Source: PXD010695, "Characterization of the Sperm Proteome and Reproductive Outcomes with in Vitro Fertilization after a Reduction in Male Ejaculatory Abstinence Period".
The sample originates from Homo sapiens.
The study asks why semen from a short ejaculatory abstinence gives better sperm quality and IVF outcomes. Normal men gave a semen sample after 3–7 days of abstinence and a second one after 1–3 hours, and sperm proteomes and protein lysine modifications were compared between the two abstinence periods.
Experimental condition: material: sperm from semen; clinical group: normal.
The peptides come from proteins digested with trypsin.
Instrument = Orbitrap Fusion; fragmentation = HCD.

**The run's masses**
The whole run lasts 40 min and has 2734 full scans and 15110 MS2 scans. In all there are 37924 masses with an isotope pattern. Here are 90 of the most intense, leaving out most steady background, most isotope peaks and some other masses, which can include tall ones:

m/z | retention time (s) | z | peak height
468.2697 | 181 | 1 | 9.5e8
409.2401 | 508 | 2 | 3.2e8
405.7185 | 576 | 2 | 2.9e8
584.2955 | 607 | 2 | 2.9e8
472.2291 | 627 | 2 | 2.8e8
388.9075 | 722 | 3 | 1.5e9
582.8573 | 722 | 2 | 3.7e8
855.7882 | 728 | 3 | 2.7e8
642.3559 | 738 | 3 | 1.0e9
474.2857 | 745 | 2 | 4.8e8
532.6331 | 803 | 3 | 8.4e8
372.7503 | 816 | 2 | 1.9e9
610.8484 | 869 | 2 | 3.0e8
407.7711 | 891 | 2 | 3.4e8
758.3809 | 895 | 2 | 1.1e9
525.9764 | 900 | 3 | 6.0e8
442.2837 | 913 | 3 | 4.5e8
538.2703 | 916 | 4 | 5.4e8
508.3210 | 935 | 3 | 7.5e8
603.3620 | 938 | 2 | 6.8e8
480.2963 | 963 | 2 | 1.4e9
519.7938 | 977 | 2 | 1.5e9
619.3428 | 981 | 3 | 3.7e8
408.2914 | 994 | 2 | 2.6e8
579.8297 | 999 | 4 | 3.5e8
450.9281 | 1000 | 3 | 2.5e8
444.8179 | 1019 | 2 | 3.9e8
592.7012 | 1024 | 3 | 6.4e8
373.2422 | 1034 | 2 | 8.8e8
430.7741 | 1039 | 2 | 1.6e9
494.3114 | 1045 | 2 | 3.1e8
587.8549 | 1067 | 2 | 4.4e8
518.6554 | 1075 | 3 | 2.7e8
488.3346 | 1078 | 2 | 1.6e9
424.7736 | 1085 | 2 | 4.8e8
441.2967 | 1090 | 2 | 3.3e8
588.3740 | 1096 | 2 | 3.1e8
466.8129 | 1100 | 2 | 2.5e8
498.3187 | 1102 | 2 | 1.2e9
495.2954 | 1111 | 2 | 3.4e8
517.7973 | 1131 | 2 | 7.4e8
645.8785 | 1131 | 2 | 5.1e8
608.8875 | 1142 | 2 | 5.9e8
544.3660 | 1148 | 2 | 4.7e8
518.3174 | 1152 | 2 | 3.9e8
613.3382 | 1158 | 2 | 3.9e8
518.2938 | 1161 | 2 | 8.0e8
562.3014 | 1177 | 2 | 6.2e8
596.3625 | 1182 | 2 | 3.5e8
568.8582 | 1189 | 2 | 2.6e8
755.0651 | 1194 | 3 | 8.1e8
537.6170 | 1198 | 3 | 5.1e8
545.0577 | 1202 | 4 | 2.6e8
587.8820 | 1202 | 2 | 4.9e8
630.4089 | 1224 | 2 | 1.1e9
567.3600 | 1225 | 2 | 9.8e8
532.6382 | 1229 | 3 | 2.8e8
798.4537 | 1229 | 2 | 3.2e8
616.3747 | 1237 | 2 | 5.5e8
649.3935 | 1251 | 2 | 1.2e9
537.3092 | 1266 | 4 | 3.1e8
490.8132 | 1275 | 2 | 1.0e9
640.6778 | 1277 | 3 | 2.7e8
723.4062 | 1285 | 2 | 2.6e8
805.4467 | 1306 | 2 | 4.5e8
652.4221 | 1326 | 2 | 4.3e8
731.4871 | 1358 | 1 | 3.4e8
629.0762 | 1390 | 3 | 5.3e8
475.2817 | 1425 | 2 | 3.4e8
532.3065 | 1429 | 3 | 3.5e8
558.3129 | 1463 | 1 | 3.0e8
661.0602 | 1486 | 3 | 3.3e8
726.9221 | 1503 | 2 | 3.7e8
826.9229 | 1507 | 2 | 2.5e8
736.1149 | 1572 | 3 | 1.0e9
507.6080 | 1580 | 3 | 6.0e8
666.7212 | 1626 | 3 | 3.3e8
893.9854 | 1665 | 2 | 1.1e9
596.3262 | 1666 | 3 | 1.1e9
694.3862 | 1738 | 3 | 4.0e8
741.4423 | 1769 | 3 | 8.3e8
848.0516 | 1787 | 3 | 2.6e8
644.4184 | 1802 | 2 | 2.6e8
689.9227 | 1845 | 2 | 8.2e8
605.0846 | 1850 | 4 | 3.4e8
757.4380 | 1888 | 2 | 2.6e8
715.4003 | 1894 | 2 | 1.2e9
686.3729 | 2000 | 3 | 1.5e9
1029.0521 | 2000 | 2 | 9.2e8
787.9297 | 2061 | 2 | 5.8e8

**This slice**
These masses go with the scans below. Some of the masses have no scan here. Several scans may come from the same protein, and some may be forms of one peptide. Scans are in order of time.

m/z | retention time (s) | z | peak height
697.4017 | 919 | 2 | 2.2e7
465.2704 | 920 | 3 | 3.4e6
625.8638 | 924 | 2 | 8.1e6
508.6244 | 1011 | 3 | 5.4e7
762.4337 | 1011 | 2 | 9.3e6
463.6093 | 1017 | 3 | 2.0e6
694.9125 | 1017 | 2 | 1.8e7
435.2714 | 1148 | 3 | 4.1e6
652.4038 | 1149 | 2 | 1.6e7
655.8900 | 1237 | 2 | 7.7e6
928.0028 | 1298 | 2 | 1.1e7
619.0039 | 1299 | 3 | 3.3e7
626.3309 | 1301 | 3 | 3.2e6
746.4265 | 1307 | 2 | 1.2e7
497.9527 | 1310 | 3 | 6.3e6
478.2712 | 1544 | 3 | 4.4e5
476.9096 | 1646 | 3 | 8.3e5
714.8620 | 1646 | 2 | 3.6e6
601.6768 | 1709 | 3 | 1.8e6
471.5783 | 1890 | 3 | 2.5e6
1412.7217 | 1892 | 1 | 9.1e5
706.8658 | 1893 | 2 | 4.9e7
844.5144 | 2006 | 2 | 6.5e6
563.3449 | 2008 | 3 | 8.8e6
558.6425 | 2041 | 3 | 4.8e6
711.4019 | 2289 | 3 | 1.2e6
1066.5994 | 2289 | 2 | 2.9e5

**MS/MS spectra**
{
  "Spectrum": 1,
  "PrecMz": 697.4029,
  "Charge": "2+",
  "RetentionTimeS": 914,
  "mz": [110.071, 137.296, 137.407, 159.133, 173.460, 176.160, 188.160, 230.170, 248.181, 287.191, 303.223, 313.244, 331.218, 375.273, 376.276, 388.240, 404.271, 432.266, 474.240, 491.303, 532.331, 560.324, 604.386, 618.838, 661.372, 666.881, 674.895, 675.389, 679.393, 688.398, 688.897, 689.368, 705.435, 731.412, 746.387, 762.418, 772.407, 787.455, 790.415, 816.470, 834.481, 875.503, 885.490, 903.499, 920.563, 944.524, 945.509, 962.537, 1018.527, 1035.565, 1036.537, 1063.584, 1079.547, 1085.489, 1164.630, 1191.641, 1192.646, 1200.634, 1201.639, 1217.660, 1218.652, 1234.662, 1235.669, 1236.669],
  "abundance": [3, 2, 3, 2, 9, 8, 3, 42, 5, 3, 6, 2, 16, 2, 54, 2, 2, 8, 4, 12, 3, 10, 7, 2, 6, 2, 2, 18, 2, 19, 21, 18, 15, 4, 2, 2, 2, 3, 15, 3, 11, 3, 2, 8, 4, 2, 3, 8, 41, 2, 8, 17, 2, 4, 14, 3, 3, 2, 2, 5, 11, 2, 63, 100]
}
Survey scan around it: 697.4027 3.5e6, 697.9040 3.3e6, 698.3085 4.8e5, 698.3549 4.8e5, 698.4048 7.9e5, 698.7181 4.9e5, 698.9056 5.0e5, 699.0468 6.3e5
Assignment: [TMT6plex]-TTQETIDK[TMT6plex]
ID confidence: near certain, 99%
From: Adipogenesis regulatory factor (ADIRF, Q15847)
Identified fragments:
376.276: y1
491.303: y2
604.386: y3
705.435: y4
834.481: y5
962.537: y6
1063.584: y7
331.218: b1
432.266: b2
560.324: b3
689.368: b4
790.415: b5
903.499: b6
1018.527: b7
816.470: y5-18
944.524: y6-18
945.509: y6-17
772.407: b5-18
885.490: b6-18
303.223: a1
404.271: a2
532.331: a3
661.372: a4
762.418: a5
875.503: a6
688.398: parent-18^2+
230.170: intact tag
688.897: parent-18^2+ isotope

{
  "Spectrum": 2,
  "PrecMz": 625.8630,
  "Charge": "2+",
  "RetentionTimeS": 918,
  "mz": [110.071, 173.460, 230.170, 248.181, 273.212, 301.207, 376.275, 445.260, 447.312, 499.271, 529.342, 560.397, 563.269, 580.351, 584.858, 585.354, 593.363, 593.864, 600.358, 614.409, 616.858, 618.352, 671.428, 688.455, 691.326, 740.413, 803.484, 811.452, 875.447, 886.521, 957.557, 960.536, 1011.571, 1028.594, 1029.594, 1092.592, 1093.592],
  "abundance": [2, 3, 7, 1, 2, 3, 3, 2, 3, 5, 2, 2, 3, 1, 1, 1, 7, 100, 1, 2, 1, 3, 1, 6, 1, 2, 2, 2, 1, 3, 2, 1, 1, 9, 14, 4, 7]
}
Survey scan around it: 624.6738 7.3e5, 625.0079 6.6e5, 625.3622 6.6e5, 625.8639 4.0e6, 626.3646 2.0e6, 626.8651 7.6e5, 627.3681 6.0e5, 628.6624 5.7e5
Assignment: [TMT6plex]-AM[Oxidation]DQLAK[TMT6plex]
ID confidence: very likely, 90%
From: Adipogenesis regulatory factor (ADIRF, Q15847)
Identified fragments:
376.275: y1
447.312: y2
560.397: y3
688.455: y4
803.484: y5
301.207: b1
563.269: b3
691.326: b4
875.447: b6
671.428: y4-17
886.521: y6-64
499.271: b3-64
740.413: b5-64
811.452: b6-64
273.212: a1
593.864: parent-64^2+
616.858: parent-18^2+
230.170: intact tag

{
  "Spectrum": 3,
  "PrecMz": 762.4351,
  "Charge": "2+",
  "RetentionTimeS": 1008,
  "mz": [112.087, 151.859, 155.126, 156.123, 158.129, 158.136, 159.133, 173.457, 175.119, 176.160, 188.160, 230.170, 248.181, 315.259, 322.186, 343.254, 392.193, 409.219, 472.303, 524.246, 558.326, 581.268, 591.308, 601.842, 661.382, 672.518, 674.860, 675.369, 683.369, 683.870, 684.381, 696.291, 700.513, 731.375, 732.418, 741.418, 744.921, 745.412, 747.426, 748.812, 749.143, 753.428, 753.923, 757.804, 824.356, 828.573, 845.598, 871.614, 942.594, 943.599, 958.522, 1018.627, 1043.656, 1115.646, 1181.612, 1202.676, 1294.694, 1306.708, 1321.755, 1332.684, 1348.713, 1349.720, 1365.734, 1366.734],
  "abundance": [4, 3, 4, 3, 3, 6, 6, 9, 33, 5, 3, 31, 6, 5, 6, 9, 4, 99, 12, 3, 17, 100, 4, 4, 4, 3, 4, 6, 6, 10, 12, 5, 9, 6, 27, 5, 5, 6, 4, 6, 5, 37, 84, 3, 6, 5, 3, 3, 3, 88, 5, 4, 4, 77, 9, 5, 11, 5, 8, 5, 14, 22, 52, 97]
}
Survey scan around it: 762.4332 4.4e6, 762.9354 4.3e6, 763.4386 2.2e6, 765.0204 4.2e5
Assignment: [TMT6plex]-LK[TMT6plex]QDGDSFR
ID confidence: near certain, 99%
From: Cytoplasmic dynein 1 heavy chain 1 (DYNC1H1, Q14204)
Identified fragments:
175.119: y1
322.186: y2
409.219: y3
524.246: y4
581.268: y5
696.291: y6
824.356: y7
1181.612: y8
591.308: y8^2+
343.254: b1
700.513: b2
828.573: b3
943.599: b4
472.303: b4^2+
1115.646: b6
558.326: b6^2+
1202.676: b7
601.842: b7^2+
392.193: y3-17
315.259: a1
672.518: a2
753.428: parent-18^2+
753.923: parent-17^2+
112.087: Imm-R-17
230.170: intact tag

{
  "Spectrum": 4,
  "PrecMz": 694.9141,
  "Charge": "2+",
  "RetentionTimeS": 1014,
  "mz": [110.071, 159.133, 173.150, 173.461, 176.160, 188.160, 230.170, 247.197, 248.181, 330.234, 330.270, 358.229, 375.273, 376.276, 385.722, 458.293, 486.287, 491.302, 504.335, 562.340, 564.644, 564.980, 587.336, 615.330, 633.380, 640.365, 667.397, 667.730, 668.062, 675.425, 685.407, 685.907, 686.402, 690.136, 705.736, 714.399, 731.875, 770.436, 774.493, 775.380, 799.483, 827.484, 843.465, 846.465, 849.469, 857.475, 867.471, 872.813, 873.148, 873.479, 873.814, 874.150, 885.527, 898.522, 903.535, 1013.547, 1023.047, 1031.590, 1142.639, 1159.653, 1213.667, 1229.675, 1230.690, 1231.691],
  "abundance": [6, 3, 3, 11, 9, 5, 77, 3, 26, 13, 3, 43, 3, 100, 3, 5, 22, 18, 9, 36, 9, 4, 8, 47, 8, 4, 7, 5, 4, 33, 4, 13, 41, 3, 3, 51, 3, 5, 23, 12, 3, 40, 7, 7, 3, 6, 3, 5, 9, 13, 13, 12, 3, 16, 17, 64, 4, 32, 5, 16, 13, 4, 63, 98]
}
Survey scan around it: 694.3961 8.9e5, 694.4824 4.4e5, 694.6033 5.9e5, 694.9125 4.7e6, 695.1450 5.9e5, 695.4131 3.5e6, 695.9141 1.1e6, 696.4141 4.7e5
Assignment: [TMT6plex]-QQEVIADK[TMT6plex]
ID confidence: near certain, 99%
From: Cytoplasmic dynein 1 heavy chain 1 (DYNC1H1, Q14204)
Identified fragments:
376.276: y1
491.302: y2
562.340: y3
675.425: y4
774.493: y5
903.535: y6
1031.590: y7
358.229: b1
486.287: b2
615.330: b3
714.399: b4
827.484: b5
898.522: b6
1013.547: b7
885.527: y6-18
330.234: a1
458.293: a2
587.336: a3
799.483: a5
685.907: parent-18^2+
686.402: parent-17^2+
230.170: intact tag

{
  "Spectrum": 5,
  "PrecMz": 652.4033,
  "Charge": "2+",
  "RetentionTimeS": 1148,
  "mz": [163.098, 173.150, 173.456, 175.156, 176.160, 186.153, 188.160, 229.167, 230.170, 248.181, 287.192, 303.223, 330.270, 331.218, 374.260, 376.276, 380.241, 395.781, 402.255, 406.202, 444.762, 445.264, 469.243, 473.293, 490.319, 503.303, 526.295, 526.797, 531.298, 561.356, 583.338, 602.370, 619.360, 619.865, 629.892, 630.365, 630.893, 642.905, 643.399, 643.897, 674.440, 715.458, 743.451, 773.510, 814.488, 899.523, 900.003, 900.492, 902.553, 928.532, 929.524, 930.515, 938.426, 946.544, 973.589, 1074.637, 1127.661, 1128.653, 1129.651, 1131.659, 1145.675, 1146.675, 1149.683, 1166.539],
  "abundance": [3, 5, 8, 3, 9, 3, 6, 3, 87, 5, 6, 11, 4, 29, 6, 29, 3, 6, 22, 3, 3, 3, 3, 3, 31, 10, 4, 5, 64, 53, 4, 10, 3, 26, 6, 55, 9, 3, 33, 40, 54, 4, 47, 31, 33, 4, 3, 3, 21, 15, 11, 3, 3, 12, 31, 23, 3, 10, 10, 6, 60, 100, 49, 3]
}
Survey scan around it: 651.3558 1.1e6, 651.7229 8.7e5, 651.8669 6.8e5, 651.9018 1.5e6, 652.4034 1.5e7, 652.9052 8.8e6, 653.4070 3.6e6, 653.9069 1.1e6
Assignment: [TMT6plex]-TAEVLANK[TMT6plex]
ID confidence: near certain, 99%
From: Cytoplasmic dynein 1 heavy chain 1 (DYNC1H1, Q14204)
Identified fragments:
376.276: y1
490.319: y2
561.356: y3
674.440: y4
773.510: y5
902.553: y6
973.589: y7
331.218: b1
402.255: b2
531.298: b3
630.365: b4
743.451: b5
814.488: b6
928.532: b7
473.293: y2-17
303.223: a1
374.260: a2
503.303: a3
602.370: a4
715.458: a5
643.399: parent-18^2+
643.897: parent-17^2+
230.170: intact tag

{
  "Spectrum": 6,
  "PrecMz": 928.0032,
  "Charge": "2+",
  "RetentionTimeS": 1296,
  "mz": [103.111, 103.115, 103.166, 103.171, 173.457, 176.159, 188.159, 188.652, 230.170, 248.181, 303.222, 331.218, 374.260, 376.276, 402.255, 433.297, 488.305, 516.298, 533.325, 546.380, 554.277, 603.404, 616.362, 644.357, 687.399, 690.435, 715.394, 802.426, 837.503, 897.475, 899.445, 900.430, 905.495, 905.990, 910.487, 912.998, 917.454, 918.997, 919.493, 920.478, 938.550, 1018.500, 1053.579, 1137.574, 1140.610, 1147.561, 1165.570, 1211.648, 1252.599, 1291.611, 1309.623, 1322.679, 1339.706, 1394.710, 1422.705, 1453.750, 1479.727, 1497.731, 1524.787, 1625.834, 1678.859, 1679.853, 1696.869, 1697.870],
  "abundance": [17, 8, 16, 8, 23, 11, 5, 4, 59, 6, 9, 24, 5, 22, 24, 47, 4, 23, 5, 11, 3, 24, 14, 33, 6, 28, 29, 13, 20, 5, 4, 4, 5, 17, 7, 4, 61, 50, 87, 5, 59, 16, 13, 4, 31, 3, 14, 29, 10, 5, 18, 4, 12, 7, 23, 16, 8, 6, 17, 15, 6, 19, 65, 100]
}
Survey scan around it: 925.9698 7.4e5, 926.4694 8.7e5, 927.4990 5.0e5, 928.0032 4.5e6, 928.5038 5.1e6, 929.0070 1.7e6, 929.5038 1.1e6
Assignment: [TMT6plex]-TANQASDTFSGIGK[TMT6plex]
ID confidence: near certain, 99%
From: Adipogenesis regulatory factor (ADIRF, Q15847)
Identified fragments:
376.276: y1
433.297: y2
546.380: y3
603.404: y4
690.435: y5
837.503: y6
938.550: y7
1053.579: y8
1140.610: y9
1211.648: y10
1339.706: y11
1453.750: y12
1524.787: y13
331.218: b1
402.255: b2
516.298: b3
644.357: b4
715.394: b5
802.426: b6
917.454: b7
1018.500: b8
1165.570: b9
1252.599: b10
1309.623: b11
1422.705: b12
1479.727: b13
1322.679: y11-17
899.445: b7-18
900.430: b7-17
1147.561: b9-18
1291.611: b11-18
303.222: a1
374.260: a2
488.305: a3
616.362: a4
687.399: a5
1137.574: a9
1394.710: a12
918.997: parent-18^2+
919.493: parent-17^2+
230.170: intact tag

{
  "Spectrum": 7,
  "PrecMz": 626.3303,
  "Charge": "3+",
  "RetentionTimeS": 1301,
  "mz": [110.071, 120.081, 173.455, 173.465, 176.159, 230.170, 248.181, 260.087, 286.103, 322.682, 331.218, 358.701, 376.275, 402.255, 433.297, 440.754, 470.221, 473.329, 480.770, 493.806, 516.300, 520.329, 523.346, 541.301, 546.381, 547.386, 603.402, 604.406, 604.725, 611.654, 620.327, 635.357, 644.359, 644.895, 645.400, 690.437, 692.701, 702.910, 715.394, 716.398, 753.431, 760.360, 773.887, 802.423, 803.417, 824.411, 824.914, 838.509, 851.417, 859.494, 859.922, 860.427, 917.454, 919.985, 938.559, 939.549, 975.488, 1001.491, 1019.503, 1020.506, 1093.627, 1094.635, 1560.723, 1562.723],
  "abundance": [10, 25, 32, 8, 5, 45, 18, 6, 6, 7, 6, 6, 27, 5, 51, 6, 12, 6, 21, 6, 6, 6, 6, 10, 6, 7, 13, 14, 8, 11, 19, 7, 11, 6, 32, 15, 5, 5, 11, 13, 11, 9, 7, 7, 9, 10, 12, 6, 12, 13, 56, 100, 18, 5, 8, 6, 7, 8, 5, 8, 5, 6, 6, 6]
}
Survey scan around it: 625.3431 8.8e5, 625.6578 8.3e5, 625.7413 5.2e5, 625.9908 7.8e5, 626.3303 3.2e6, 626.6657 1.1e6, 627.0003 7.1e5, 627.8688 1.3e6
Assignment: no peptide assigned

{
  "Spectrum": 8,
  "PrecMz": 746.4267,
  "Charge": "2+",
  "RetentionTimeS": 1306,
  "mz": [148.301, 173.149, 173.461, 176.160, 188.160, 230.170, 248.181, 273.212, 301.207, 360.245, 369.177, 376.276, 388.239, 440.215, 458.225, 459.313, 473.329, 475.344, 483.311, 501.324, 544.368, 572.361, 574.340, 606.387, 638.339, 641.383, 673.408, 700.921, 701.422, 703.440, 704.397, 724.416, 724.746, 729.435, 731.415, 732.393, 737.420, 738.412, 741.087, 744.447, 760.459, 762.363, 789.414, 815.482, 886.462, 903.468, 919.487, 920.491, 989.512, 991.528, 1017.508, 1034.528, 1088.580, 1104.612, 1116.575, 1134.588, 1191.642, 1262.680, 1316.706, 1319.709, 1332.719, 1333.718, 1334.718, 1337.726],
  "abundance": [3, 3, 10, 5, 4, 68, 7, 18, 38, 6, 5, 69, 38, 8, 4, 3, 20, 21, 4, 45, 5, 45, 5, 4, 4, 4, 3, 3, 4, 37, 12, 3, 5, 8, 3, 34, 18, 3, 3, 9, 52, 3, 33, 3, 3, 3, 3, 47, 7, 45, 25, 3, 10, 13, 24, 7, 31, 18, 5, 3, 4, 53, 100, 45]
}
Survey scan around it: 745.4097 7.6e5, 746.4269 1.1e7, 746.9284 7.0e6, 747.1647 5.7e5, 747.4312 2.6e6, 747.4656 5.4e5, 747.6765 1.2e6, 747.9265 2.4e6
Assignment: [TMT6plex]-ASLAC[Carbamidomethyl]GPMVK[TMT6plex]
ID confidence: near certain, 99%
From: Cytoplasmic dynein 1 heavy chain 1 (DYNC1H1, Q14204)
Identified fragments:
376.276: y1
475.344: y2
606.387: y3
703.440: y4
760.459: y5
920.491: y6
991.528: y7
1104.612: y8
1191.642: y9
301.207: b1
388.239: b2
501.324: b3
572.361: b4
732.393: b5
789.414: b6
886.462: b7
1017.508: b8
1116.575: b9
903.468: y6-17
483.311: b3-18
273.212: a1
360.245: a2
473.329: a3
544.368: a4
704.397: a5
989.512: a8
1088.580: a9
737.420: parent-18^2+
230.170: intact tag

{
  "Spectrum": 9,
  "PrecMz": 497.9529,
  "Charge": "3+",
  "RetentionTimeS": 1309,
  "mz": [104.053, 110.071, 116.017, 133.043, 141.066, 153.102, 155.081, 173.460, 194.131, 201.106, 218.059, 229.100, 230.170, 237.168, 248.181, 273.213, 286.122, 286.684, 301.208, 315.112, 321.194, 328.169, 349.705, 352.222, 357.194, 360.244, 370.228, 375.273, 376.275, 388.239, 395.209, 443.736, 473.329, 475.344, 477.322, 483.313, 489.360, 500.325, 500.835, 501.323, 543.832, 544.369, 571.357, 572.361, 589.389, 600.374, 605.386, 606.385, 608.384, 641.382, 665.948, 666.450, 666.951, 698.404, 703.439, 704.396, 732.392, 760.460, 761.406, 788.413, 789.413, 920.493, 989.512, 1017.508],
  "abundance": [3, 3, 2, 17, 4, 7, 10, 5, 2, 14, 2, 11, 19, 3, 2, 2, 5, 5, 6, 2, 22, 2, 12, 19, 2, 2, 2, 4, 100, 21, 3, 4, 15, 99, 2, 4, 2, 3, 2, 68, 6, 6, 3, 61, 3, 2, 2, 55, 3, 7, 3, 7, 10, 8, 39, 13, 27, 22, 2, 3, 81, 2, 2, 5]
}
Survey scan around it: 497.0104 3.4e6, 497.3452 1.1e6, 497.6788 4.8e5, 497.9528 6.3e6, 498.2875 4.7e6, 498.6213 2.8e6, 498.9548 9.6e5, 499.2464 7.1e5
The same neutral mass as scan 8, at another charge and at about the same time. The peaks in common include scan 8's b6, b8, y1, y2, y3, y4, y5 and y6.
Assignment: [TMT6plex]-ASLAC[Carbamidomethyl]GPMVK[TMT6plex]
ID confidence: near certain, 99%
From: Cytoplasmic dynein 1 heavy chain 1 (DYNC1H1, Q14204)
Identified fragments:
376.275: y1
475.344: y2
606.385: y3
703.439: y4
352.222: y4^2+
760.460: y5
920.493: y6
301.208: b1
388.239: b2
501.323: b3
572.361: b4
732.392: b5
789.413: b6
1017.508: b8
370.228: b2-18
483.313: b3-18
273.213: a1
360.244: a2
473.329: a3
544.369: a4
704.396: a5
989.512: a8
155.081: internal GP
201.106: internal PM-28
218.059: internal C[Carbamidomethyl]G
229.100: internal PM
286.122: internal GPM
315.112: internal C[Carbamidomethyl]GP
328.169: internal PMV
104.053: Imm-M
133.043: Imm-C(cam)
230.170: intact tag

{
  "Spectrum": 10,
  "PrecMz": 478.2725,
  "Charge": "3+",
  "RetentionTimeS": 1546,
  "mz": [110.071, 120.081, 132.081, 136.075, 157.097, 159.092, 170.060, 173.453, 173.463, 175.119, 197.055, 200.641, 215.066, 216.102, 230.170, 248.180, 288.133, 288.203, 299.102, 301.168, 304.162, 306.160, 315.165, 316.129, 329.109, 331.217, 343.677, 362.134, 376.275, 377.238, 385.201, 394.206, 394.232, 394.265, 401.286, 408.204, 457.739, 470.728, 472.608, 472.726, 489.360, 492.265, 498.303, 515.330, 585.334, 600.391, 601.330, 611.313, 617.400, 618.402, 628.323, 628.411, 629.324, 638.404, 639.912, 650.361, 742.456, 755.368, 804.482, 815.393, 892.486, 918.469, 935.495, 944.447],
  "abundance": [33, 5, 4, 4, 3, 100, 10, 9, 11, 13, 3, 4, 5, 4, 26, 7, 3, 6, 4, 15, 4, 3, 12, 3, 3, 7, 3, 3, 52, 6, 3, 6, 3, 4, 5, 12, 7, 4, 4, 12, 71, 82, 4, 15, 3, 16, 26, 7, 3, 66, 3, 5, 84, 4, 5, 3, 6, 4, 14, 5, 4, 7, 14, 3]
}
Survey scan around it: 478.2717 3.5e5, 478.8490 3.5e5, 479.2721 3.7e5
Assignment: no reliable match

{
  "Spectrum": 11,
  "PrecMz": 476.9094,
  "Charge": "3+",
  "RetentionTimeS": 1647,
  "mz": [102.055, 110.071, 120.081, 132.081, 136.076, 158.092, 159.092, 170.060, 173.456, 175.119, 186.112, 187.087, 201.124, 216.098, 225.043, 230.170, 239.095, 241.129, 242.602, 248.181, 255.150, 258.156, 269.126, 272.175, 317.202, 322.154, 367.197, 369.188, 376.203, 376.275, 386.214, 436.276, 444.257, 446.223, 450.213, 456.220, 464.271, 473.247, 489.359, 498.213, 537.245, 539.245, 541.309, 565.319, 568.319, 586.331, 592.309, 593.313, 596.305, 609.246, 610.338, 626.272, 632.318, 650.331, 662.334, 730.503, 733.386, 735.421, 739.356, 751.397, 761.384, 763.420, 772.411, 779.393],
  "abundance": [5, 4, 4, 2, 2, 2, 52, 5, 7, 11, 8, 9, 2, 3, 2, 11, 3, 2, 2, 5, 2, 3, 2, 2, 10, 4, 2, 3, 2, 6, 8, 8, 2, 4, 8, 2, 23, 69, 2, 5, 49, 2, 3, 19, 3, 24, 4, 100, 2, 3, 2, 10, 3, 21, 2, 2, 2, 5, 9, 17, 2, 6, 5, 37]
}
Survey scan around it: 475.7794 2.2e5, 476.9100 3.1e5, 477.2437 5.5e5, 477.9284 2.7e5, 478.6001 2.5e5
Assignment: [TMT6plex]-SFEWLSQM[Oxidation]R
ID confidence: near certain, 99%
From: Cytoplasmic dynein 1 heavy chain 1 (DYNC1H1, Q14204)
Identified fragments:
175.119: y1
322.154: y2
450.213: y3
537.245: y4
269.126: y4^2+
650.331: y5
317.202: b1
464.271: b2
593.313: b3
779.393: b4
158.092: y1-17
258.156: y2-64
386.214: y3-64
473.247: y4-64
586.331: y5-64
632.318: y5-18
772.411: y6-64
761.384: b4-18
436.276: a2
565.319: a3
751.397: a4
201.124: internal LS
216.098: internal SQ
102.055: Imm-E
120.081: Imm-F
159.092: Imm-W
230.170: intact tag

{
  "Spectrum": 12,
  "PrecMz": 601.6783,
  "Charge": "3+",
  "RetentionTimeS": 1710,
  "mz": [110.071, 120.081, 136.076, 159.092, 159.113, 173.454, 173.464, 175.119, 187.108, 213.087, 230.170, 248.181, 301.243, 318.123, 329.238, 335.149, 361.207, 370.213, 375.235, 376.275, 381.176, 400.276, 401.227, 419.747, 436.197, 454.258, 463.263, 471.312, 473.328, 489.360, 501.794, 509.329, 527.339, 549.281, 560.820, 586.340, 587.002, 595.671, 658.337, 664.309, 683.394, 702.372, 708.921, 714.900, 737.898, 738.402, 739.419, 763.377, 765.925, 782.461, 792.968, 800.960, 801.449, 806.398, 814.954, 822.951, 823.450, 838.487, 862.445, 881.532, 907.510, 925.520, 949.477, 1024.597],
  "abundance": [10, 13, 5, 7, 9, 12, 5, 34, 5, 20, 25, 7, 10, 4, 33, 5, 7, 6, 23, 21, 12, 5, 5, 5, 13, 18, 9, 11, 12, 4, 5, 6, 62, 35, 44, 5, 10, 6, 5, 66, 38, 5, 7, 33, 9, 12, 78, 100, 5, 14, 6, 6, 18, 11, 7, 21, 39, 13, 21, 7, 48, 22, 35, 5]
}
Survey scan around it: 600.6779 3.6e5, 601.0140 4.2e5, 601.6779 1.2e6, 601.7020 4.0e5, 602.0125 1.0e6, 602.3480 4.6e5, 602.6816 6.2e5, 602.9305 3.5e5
Assignment: no confident match

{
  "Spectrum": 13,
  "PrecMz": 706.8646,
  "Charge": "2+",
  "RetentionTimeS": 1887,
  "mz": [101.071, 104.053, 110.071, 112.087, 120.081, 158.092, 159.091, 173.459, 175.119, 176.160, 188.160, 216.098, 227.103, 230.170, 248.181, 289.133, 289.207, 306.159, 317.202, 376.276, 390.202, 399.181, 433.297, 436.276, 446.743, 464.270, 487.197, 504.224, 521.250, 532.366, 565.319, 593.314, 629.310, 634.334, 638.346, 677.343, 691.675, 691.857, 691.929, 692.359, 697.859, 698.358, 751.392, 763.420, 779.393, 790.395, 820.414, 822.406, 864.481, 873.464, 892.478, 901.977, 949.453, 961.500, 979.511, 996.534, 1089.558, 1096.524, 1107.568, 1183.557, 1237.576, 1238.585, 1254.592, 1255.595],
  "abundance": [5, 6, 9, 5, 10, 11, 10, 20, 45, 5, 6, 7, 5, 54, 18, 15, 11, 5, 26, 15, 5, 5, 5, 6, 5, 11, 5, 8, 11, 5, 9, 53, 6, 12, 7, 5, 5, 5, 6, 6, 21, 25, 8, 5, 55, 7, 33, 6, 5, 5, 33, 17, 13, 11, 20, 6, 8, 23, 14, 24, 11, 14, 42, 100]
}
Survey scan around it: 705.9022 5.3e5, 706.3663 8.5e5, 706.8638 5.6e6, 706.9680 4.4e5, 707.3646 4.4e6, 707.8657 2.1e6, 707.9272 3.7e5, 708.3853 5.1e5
Compared with scan 11, the neutral mass is about 15.99 Da lighter. Shared peaks include that scan's b1, b2, b3, b4 and y1. Shifted by that mass: that scan's y2 to 306.159, y4 to 521.250, y5 to 634.334.
Assignment: [TMT6plex]-SFEWLSQMR
ID confidence: near certain, 99%
From: Cytoplasmic dynein 1 heavy chain 1 (DYNC1H1, Q14204)
Identified fragments:
175.119: y1
306.159: y2
521.250: y4
634.334: y5
820.414: y6
949.453: y7
1096.524: y8
317.202: b1
464.270: b2
593.314: b3
779.393: b4
892.478: b5
979.511: b6
1107.568: b7
158.092: y1-17
289.133: y2-17
504.224: y4-17
961.500: b6-18
1089.558: b7-18
289.207: a1
436.276: a2
565.319: a3
864.481: a5
697.859: parent-18^2+
216.098: internal SQ
101.071: Imm-Q
104.053: Imm-M
112.087: Imm-R-17
120.081: Imm-F
159.091: Imm-W
230.170: intact tag
698.358: parent-18^2+ isotope

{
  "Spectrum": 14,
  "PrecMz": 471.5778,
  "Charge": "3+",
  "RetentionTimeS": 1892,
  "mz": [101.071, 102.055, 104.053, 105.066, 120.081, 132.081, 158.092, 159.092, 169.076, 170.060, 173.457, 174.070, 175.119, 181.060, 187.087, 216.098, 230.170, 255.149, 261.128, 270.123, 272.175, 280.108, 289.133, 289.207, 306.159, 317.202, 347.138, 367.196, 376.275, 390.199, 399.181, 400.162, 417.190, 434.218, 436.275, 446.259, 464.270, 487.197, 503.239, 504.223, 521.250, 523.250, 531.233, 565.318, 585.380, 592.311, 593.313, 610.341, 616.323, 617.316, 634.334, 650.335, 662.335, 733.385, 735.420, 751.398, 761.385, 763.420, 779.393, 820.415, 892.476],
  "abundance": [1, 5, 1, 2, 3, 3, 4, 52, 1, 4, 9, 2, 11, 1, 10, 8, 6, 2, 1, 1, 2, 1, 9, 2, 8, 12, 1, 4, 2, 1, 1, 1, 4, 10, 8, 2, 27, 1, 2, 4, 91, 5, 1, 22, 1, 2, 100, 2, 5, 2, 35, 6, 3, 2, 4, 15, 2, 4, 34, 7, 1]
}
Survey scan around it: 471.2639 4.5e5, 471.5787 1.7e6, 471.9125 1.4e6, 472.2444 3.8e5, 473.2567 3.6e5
Same neutral mass as scan 13, at another charge and at about the same time. Shared peaks include scan 13's b3, b4, b5, y1, y2, y4, y5 and y6.
Assignment: [TMT6plex]-SFEWLSQMR
ID confidence: near certain, 99%
From: Cytoplasmic dynein 1 heavy chain 1 (DYNC1H1, Q14204)
Identified fragments:
175.119: y1
306.159: y2
434.218: y3
521.250: y4
261.128: y4^2+
634.334: y5
820.415: y6
317.202: b1
464.270: b2
593.313: b3
779.393: b4
892.476: b5
158.092: y1-17
289.133: y2-17
417.190: y3-17
503.239: y4-18
504.223: y4-17
616.323: y5-18
446.259: b2-18
761.385: b4-18
289.207: a1
436.275: a2
565.318: a3
751.398: a4
216.098: internal SQ
347.138: internal SQM
101.071: Imm-Q
102.055: Imm-E
104.053: Imm-M
120.081: Imm-F
159.092: Imm-W
230.170: intact tag

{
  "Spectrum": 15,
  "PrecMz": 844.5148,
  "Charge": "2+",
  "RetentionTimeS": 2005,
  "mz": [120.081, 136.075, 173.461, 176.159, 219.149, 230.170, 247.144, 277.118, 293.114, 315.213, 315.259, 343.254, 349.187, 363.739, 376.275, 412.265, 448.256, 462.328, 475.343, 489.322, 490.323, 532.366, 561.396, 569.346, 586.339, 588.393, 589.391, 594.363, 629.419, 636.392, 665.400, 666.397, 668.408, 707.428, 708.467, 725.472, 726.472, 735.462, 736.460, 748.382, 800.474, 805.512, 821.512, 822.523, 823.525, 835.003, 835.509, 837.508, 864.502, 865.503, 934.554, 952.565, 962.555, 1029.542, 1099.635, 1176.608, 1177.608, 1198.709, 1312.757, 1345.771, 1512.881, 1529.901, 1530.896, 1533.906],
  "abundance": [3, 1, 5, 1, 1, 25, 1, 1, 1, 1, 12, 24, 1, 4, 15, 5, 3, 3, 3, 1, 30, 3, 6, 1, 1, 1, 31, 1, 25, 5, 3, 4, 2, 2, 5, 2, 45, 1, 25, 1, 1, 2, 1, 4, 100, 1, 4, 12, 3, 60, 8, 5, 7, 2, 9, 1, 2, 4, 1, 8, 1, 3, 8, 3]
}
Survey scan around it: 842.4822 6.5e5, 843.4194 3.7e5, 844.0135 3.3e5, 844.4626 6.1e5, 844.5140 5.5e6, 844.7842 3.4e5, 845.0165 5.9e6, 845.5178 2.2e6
Assignment: [TMT6plex]-IFVFEPPPGVK[TMT6plex]
ID confidence: near certain, 99%
From: Cytoplasmic dynein 1 heavy chain 1 (DYNC1H1, Q14204)
Identified fragments:
376.275: y1
475.343: y2
532.366: y3
629.419: y4
726.472: y5
363.739: y5^2+
823.525: y6
412.265: y6^2+
952.565: y7
1099.635: y8
1198.709: y9
1345.771: y10
343.254: b1
490.323: b2
589.391: b3
736.460: b4
865.503: b5
962.555: b6
1312.757: b10
934.554: y7-18
315.259: a1
462.328: a2
561.396: a3
708.467: a4
837.508: a5
835.509: parent-18^2+
219.149: internal FV-28
247.144: internal FV
277.118: internal FE
349.187: internal PPPG
448.256: internal PPPGV
120.081: Imm-F
230.170: intact tag
Likely interfering peptide: [TMT6plex]-ADAVTLDGGFIYEAGLAPYK[TMT6plex], charge 3, m/z 843.79; its peaks: b4 586.339, y3 636.392, y4 707.428, b6 800.474, b9 1029.542, b10 1176.608

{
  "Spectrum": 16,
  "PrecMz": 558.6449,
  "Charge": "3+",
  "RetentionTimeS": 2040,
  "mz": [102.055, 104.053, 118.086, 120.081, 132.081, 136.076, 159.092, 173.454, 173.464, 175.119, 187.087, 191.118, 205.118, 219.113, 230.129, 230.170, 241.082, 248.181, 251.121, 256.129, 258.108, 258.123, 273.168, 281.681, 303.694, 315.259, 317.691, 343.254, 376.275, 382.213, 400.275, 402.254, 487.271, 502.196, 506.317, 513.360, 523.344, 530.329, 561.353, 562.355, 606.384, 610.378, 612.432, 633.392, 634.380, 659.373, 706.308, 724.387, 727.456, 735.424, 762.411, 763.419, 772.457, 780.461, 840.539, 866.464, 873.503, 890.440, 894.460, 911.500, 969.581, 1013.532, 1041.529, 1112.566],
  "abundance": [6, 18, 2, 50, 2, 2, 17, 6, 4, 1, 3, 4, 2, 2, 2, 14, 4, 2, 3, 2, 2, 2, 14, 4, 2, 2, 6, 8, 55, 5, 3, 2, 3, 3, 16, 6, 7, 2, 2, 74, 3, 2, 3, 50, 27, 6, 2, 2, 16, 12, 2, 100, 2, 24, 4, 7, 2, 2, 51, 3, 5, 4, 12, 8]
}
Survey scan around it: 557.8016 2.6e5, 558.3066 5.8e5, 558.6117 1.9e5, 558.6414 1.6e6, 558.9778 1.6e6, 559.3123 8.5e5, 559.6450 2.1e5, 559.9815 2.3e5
Assignment: [TMT6plex]-LYQEMFAWK[TMT6plex]
ID confidence: near certain, 99%
From: Cytoplasmic dynein 1 heavy chain 1 (DYNC1H1, Q14204)
Identified fragments:
376.275: y1
562.355: y2
281.681: y2^2+
633.392: y3
780.461: y4
911.500: y5
343.254: b1
506.317: b2
634.380: b3
763.419: b4
894.460: b5
1041.529: b6
1112.566: b7
273.168: y2-17^2+
315.259: a1
606.384: a3
735.424: a4
866.464: a5
1013.532: a6
191.118: internal FA-28
219.113: internal FA
230.129: internal AW-28
258.108: internal QE
258.123: internal AW
102.055: Imm-E
104.053: Imm-M
120.081: Imm-F
136.076: Imm-Y
159.092: Imm-W
230.170: intact tag

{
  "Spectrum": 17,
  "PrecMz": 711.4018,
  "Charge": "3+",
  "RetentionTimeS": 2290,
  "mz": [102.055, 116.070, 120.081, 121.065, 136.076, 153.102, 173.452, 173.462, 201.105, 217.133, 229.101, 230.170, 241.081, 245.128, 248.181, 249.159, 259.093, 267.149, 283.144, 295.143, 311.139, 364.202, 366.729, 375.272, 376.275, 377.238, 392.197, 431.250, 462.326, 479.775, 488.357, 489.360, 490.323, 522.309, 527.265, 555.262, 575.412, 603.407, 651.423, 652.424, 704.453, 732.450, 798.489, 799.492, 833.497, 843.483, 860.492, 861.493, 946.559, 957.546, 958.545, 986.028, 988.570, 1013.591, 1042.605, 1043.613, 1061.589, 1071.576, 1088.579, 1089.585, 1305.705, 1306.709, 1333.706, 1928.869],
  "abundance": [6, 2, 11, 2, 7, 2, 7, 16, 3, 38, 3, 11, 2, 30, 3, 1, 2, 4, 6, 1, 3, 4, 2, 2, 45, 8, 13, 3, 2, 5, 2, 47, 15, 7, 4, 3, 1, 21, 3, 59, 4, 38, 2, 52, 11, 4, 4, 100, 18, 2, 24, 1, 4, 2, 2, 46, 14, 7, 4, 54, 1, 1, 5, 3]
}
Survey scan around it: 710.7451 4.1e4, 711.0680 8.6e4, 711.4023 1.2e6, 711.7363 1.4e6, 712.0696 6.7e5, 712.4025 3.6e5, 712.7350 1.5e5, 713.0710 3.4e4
Assignment: [TMT6plex]-FLLEEPMPFFYLK[TMT6plex]
ID confidence: near certain, 99%
From: Lymphocyte antigen 6K (LY6K, Q17RY6)
Identified fragments:
376.275: y1
489.360: y2
652.424: y3
799.492: y4
946.559: y5
1043.613: y6
522.309: y6^2+
377.238: b1
490.323: b2
603.407: b3
732.450: b4
861.493: b5
958.545: b6
1089.585: b7
1333.706: b9
843.483: b5-18
1071.576: b7-18
462.326: a2
575.412: a3
704.453: a4
833.497: a5
1061.589: a7
1305.705: a9
201.105: internal PM-28
217.133: internal PF-28
229.101: internal PM
241.081: internal EE-18
245.128: internal PF
259.093: internal EE
267.149: internal FF-28
283.144: internal FY-28
295.143: internal FF
311.139: internal FY
392.197: internal PFF
555.262: internal PFFY
102.055: Imm-E
120.081: Imm-F
136.076: Imm-Y
230.170: intact tag
1306.709: a9 isotope

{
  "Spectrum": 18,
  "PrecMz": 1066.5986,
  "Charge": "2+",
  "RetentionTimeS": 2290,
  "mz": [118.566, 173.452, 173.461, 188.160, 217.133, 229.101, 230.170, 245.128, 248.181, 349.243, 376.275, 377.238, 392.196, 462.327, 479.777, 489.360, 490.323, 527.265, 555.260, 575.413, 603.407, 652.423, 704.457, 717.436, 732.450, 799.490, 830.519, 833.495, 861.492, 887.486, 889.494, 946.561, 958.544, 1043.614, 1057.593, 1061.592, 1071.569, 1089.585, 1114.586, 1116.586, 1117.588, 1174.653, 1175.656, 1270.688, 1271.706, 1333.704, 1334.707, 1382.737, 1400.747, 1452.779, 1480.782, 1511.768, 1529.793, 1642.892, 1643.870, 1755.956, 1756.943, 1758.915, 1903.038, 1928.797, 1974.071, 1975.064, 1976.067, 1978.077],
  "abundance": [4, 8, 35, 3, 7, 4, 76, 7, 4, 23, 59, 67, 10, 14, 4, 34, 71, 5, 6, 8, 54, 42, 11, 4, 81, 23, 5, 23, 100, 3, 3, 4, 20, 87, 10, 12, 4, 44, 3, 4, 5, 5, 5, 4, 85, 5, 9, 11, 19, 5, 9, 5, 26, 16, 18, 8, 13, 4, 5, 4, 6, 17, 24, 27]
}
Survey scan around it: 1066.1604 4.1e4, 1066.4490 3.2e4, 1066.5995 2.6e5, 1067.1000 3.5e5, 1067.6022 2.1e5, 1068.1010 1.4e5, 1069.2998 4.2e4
The same neutral mass as scan 17, at another charge and at about the same time. Shared peaks include scan 17's b7, b9, y1, y2, y3, y4, y5 and y6.
Assignment: [TMT6plex]-FLLEEPMPFFYLK[TMT6plex]
ID confidence: near certain, 99%
From: Lymphocyte antigen 6K (LY6K, Q17RY6)
Identified fragments:
376.275: y1
489.360: y2
652.423: y3
799.490: y4
946.561: y5
1043.614: y6
1174.653: y7
1271.706: y8
1400.747: y9
1529.793: y10
1755.956: y12
377.238: b1
490.323: b2
603.407: b3
732.450: b4
861.492: b5
958.544: b6
1089.585: b7
1333.704: b9
1480.782: b10
1382.737: y9-18
1511.768: y10-18
1071.569: b7-18
349.243: a1
462.327: a2
575.413: a3
704.457: a4
833.495: a5
1061.592: a7
1452.779: a10
1057.593: parent-18^2+
217.133: internal PF-28
229.101: internal PM
245.128: internal PF
392.196: internal PFF
555.260: internal PFFY
230.170: intact tag
1175.656: y7 isotope

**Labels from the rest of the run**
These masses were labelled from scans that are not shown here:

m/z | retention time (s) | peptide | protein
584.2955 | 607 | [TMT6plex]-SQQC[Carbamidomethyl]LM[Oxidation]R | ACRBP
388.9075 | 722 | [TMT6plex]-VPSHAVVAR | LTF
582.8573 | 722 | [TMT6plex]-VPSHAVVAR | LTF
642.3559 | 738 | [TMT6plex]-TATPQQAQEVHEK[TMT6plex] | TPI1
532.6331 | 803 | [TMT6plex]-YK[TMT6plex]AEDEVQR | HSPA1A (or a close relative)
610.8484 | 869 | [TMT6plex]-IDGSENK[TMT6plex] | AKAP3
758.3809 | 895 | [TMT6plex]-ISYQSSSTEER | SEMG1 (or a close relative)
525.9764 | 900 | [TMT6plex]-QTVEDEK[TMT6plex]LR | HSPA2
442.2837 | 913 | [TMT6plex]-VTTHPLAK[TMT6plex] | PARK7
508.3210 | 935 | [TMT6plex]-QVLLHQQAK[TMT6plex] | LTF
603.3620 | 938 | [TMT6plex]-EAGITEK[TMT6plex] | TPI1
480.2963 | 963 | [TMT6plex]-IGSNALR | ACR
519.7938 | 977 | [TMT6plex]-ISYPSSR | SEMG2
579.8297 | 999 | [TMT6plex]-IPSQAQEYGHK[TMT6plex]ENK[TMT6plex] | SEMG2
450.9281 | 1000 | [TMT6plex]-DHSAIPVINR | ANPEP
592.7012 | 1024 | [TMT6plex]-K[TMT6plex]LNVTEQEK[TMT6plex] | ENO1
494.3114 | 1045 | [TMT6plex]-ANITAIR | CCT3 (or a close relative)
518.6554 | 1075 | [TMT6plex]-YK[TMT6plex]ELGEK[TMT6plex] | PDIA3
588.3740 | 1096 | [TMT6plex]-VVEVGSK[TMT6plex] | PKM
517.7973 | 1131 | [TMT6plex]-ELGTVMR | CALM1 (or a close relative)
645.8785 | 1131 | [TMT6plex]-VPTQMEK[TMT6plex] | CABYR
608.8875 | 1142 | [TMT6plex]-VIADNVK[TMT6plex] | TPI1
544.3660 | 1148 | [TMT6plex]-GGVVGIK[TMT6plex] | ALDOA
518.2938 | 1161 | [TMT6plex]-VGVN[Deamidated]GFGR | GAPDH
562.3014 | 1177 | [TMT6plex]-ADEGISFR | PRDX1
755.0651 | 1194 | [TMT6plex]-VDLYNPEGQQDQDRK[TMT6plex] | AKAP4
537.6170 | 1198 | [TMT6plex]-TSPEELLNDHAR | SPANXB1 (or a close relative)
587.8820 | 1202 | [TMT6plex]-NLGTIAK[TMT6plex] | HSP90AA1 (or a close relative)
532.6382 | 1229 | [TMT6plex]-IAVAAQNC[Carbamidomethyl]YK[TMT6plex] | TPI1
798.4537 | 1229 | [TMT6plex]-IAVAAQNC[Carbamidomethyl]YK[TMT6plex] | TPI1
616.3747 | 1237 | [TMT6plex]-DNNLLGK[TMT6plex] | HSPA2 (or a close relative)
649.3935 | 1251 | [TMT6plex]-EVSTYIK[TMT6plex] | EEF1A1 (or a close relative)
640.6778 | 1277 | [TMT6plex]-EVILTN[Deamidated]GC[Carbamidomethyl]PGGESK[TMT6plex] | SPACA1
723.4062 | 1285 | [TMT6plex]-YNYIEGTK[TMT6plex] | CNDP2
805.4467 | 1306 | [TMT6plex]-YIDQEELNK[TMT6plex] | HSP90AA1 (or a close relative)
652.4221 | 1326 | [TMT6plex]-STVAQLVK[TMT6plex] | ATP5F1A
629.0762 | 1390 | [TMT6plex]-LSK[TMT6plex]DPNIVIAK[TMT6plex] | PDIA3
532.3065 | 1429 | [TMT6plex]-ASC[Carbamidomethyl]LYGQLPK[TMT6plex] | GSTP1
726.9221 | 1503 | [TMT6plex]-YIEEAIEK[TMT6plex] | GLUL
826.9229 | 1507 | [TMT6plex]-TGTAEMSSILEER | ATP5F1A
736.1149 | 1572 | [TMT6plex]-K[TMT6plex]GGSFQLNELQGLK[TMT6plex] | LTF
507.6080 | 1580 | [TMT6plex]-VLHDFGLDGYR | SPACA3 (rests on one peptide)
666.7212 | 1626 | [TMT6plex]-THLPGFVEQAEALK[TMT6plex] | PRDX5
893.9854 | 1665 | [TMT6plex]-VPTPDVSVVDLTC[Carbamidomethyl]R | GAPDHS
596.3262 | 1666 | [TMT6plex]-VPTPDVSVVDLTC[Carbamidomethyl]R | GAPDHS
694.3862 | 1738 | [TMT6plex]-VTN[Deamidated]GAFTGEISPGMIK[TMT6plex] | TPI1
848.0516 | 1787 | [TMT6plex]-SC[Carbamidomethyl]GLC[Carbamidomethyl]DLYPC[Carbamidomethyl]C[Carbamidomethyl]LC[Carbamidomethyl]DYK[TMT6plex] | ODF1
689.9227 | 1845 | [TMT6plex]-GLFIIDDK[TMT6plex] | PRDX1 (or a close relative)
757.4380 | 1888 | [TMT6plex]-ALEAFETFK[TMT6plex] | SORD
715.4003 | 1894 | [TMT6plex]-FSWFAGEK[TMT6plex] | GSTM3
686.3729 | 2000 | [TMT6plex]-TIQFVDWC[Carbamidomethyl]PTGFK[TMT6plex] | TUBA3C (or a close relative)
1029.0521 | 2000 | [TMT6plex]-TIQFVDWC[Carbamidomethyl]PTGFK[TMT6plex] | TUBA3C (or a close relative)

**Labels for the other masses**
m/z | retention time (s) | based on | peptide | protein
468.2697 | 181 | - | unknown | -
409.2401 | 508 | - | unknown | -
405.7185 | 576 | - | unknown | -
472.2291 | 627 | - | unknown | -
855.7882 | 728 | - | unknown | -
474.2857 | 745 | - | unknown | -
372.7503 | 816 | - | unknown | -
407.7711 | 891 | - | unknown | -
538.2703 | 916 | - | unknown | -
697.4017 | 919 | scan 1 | [TMT6plex]-TTQETIDK[TMT6plex] | ADIRF
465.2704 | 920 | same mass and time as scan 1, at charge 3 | [TMT6plex]-TTQETIDK[TMT6plex] | ADIRF
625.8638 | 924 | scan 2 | [TMT6plex]-AM[Oxidation]DQLAK[TMT6plex] | ADIRF
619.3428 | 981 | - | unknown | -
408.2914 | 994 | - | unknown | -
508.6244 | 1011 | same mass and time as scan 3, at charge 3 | [TMT6plex]-LK[TMT6plex]QDGDSFR | DYNC1H1
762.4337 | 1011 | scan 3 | [TMT6plex]-LK[TMT6plex]QDGDSFR | DYNC1H1
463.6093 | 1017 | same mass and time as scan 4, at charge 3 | [TMT6plex]-QQEVIADK[TMT6plex] | DYNC1H1
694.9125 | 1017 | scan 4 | [TMT6plex]-QQEVIADK[TMT6plex] | DYNC1H1
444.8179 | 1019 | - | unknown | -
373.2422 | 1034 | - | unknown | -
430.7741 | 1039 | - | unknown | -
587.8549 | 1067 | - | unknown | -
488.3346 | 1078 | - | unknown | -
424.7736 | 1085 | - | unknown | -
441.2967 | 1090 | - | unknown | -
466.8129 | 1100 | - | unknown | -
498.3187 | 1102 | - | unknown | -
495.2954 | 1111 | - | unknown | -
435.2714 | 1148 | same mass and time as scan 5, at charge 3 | [TMT6plex]-TAEVLANK[TMT6plex] | DYNC1H1
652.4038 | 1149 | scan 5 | [TMT6plex]-TAEVLANK[TMT6plex] | DYNC1H1
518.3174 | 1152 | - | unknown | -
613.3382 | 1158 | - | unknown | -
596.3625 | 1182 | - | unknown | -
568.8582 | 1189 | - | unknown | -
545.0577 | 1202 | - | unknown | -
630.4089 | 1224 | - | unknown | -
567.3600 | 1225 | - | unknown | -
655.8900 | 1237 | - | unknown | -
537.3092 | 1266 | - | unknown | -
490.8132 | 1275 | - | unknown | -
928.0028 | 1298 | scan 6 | [TMT6plex]-TANQASDTFSGIGK[TMT6plex] | ADIRF
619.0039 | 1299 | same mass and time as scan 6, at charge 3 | [TMT6plex]-TANQASDTFSGIGK[TMT6plex] | ADIRF
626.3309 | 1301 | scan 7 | unknown | -
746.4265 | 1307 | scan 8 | [TMT6plex]-ASLAC[Carbamidomethyl]GPMVK[TMT6plex] | DYNC1H1
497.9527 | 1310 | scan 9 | [TMT6plex]-ASLAC[Carbamidomethyl]GPMVK[TMT6plex] | DYNC1H1
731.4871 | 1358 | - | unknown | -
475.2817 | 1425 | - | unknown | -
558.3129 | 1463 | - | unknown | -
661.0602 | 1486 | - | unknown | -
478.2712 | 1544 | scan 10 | unknown | -
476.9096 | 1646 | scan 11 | [TMT6plex]-SFEWLSQM[Oxidation]R | DYNC1H1
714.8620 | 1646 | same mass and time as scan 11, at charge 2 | [TMT6plex]-SFEWLSQM[Oxidation]R | DYNC1H1
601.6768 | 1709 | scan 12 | unknown | -
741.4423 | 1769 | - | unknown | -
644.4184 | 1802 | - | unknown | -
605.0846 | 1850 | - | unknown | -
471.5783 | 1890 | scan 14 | [TMT6plex]-SFEWLSQMR | DYNC1H1
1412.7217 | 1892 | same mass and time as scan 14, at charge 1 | [TMT6plex]-SFEWLSQMR | DYNC1H1
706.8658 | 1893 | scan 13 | [TMT6plex]-SFEWLSQMR | DYNC1H1
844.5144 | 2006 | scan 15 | [TMT6plex]-IFVFEPPPGVK[TMT6plex] | DYNC1H1
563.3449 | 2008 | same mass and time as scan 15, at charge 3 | [TMT6plex]-IFVFEPPPGVK[TMT6plex] | DYNC1H1
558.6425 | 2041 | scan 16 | [TMT6plex]-LYQEMFAWK[TMT6plex] | DYNC1H1
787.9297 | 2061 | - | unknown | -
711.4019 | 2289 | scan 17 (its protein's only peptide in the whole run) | [TMT6plex]-FLLEEPMPFFYLK[TMT6plex] | LY6K (rests on one peptide)
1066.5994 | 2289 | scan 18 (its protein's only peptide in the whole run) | [TMT6plex]-FLLEEPMPFFYLK[TMT6plex] | LY6K (rests on one peptide)

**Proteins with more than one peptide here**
- Scans 1, 2 and 6: 3 peptides of Adipogenesis regulatory factor (ADIRF, Q15847). These scans cover residues 42-70 of its 76 residues.
- Scans 3, 4, 5, 8, 9, 11, 13, 14, 15 and 16: 7 peptides of Cytoplasmic dynein 1 heavy chain 1 (DYNC1H1, Q14204). These scans cover residues 682-690, 982-990, 1835-1843, 2061-2068, 3267-3274, 3385-3394 and 4144-4154 of its 4646 residues.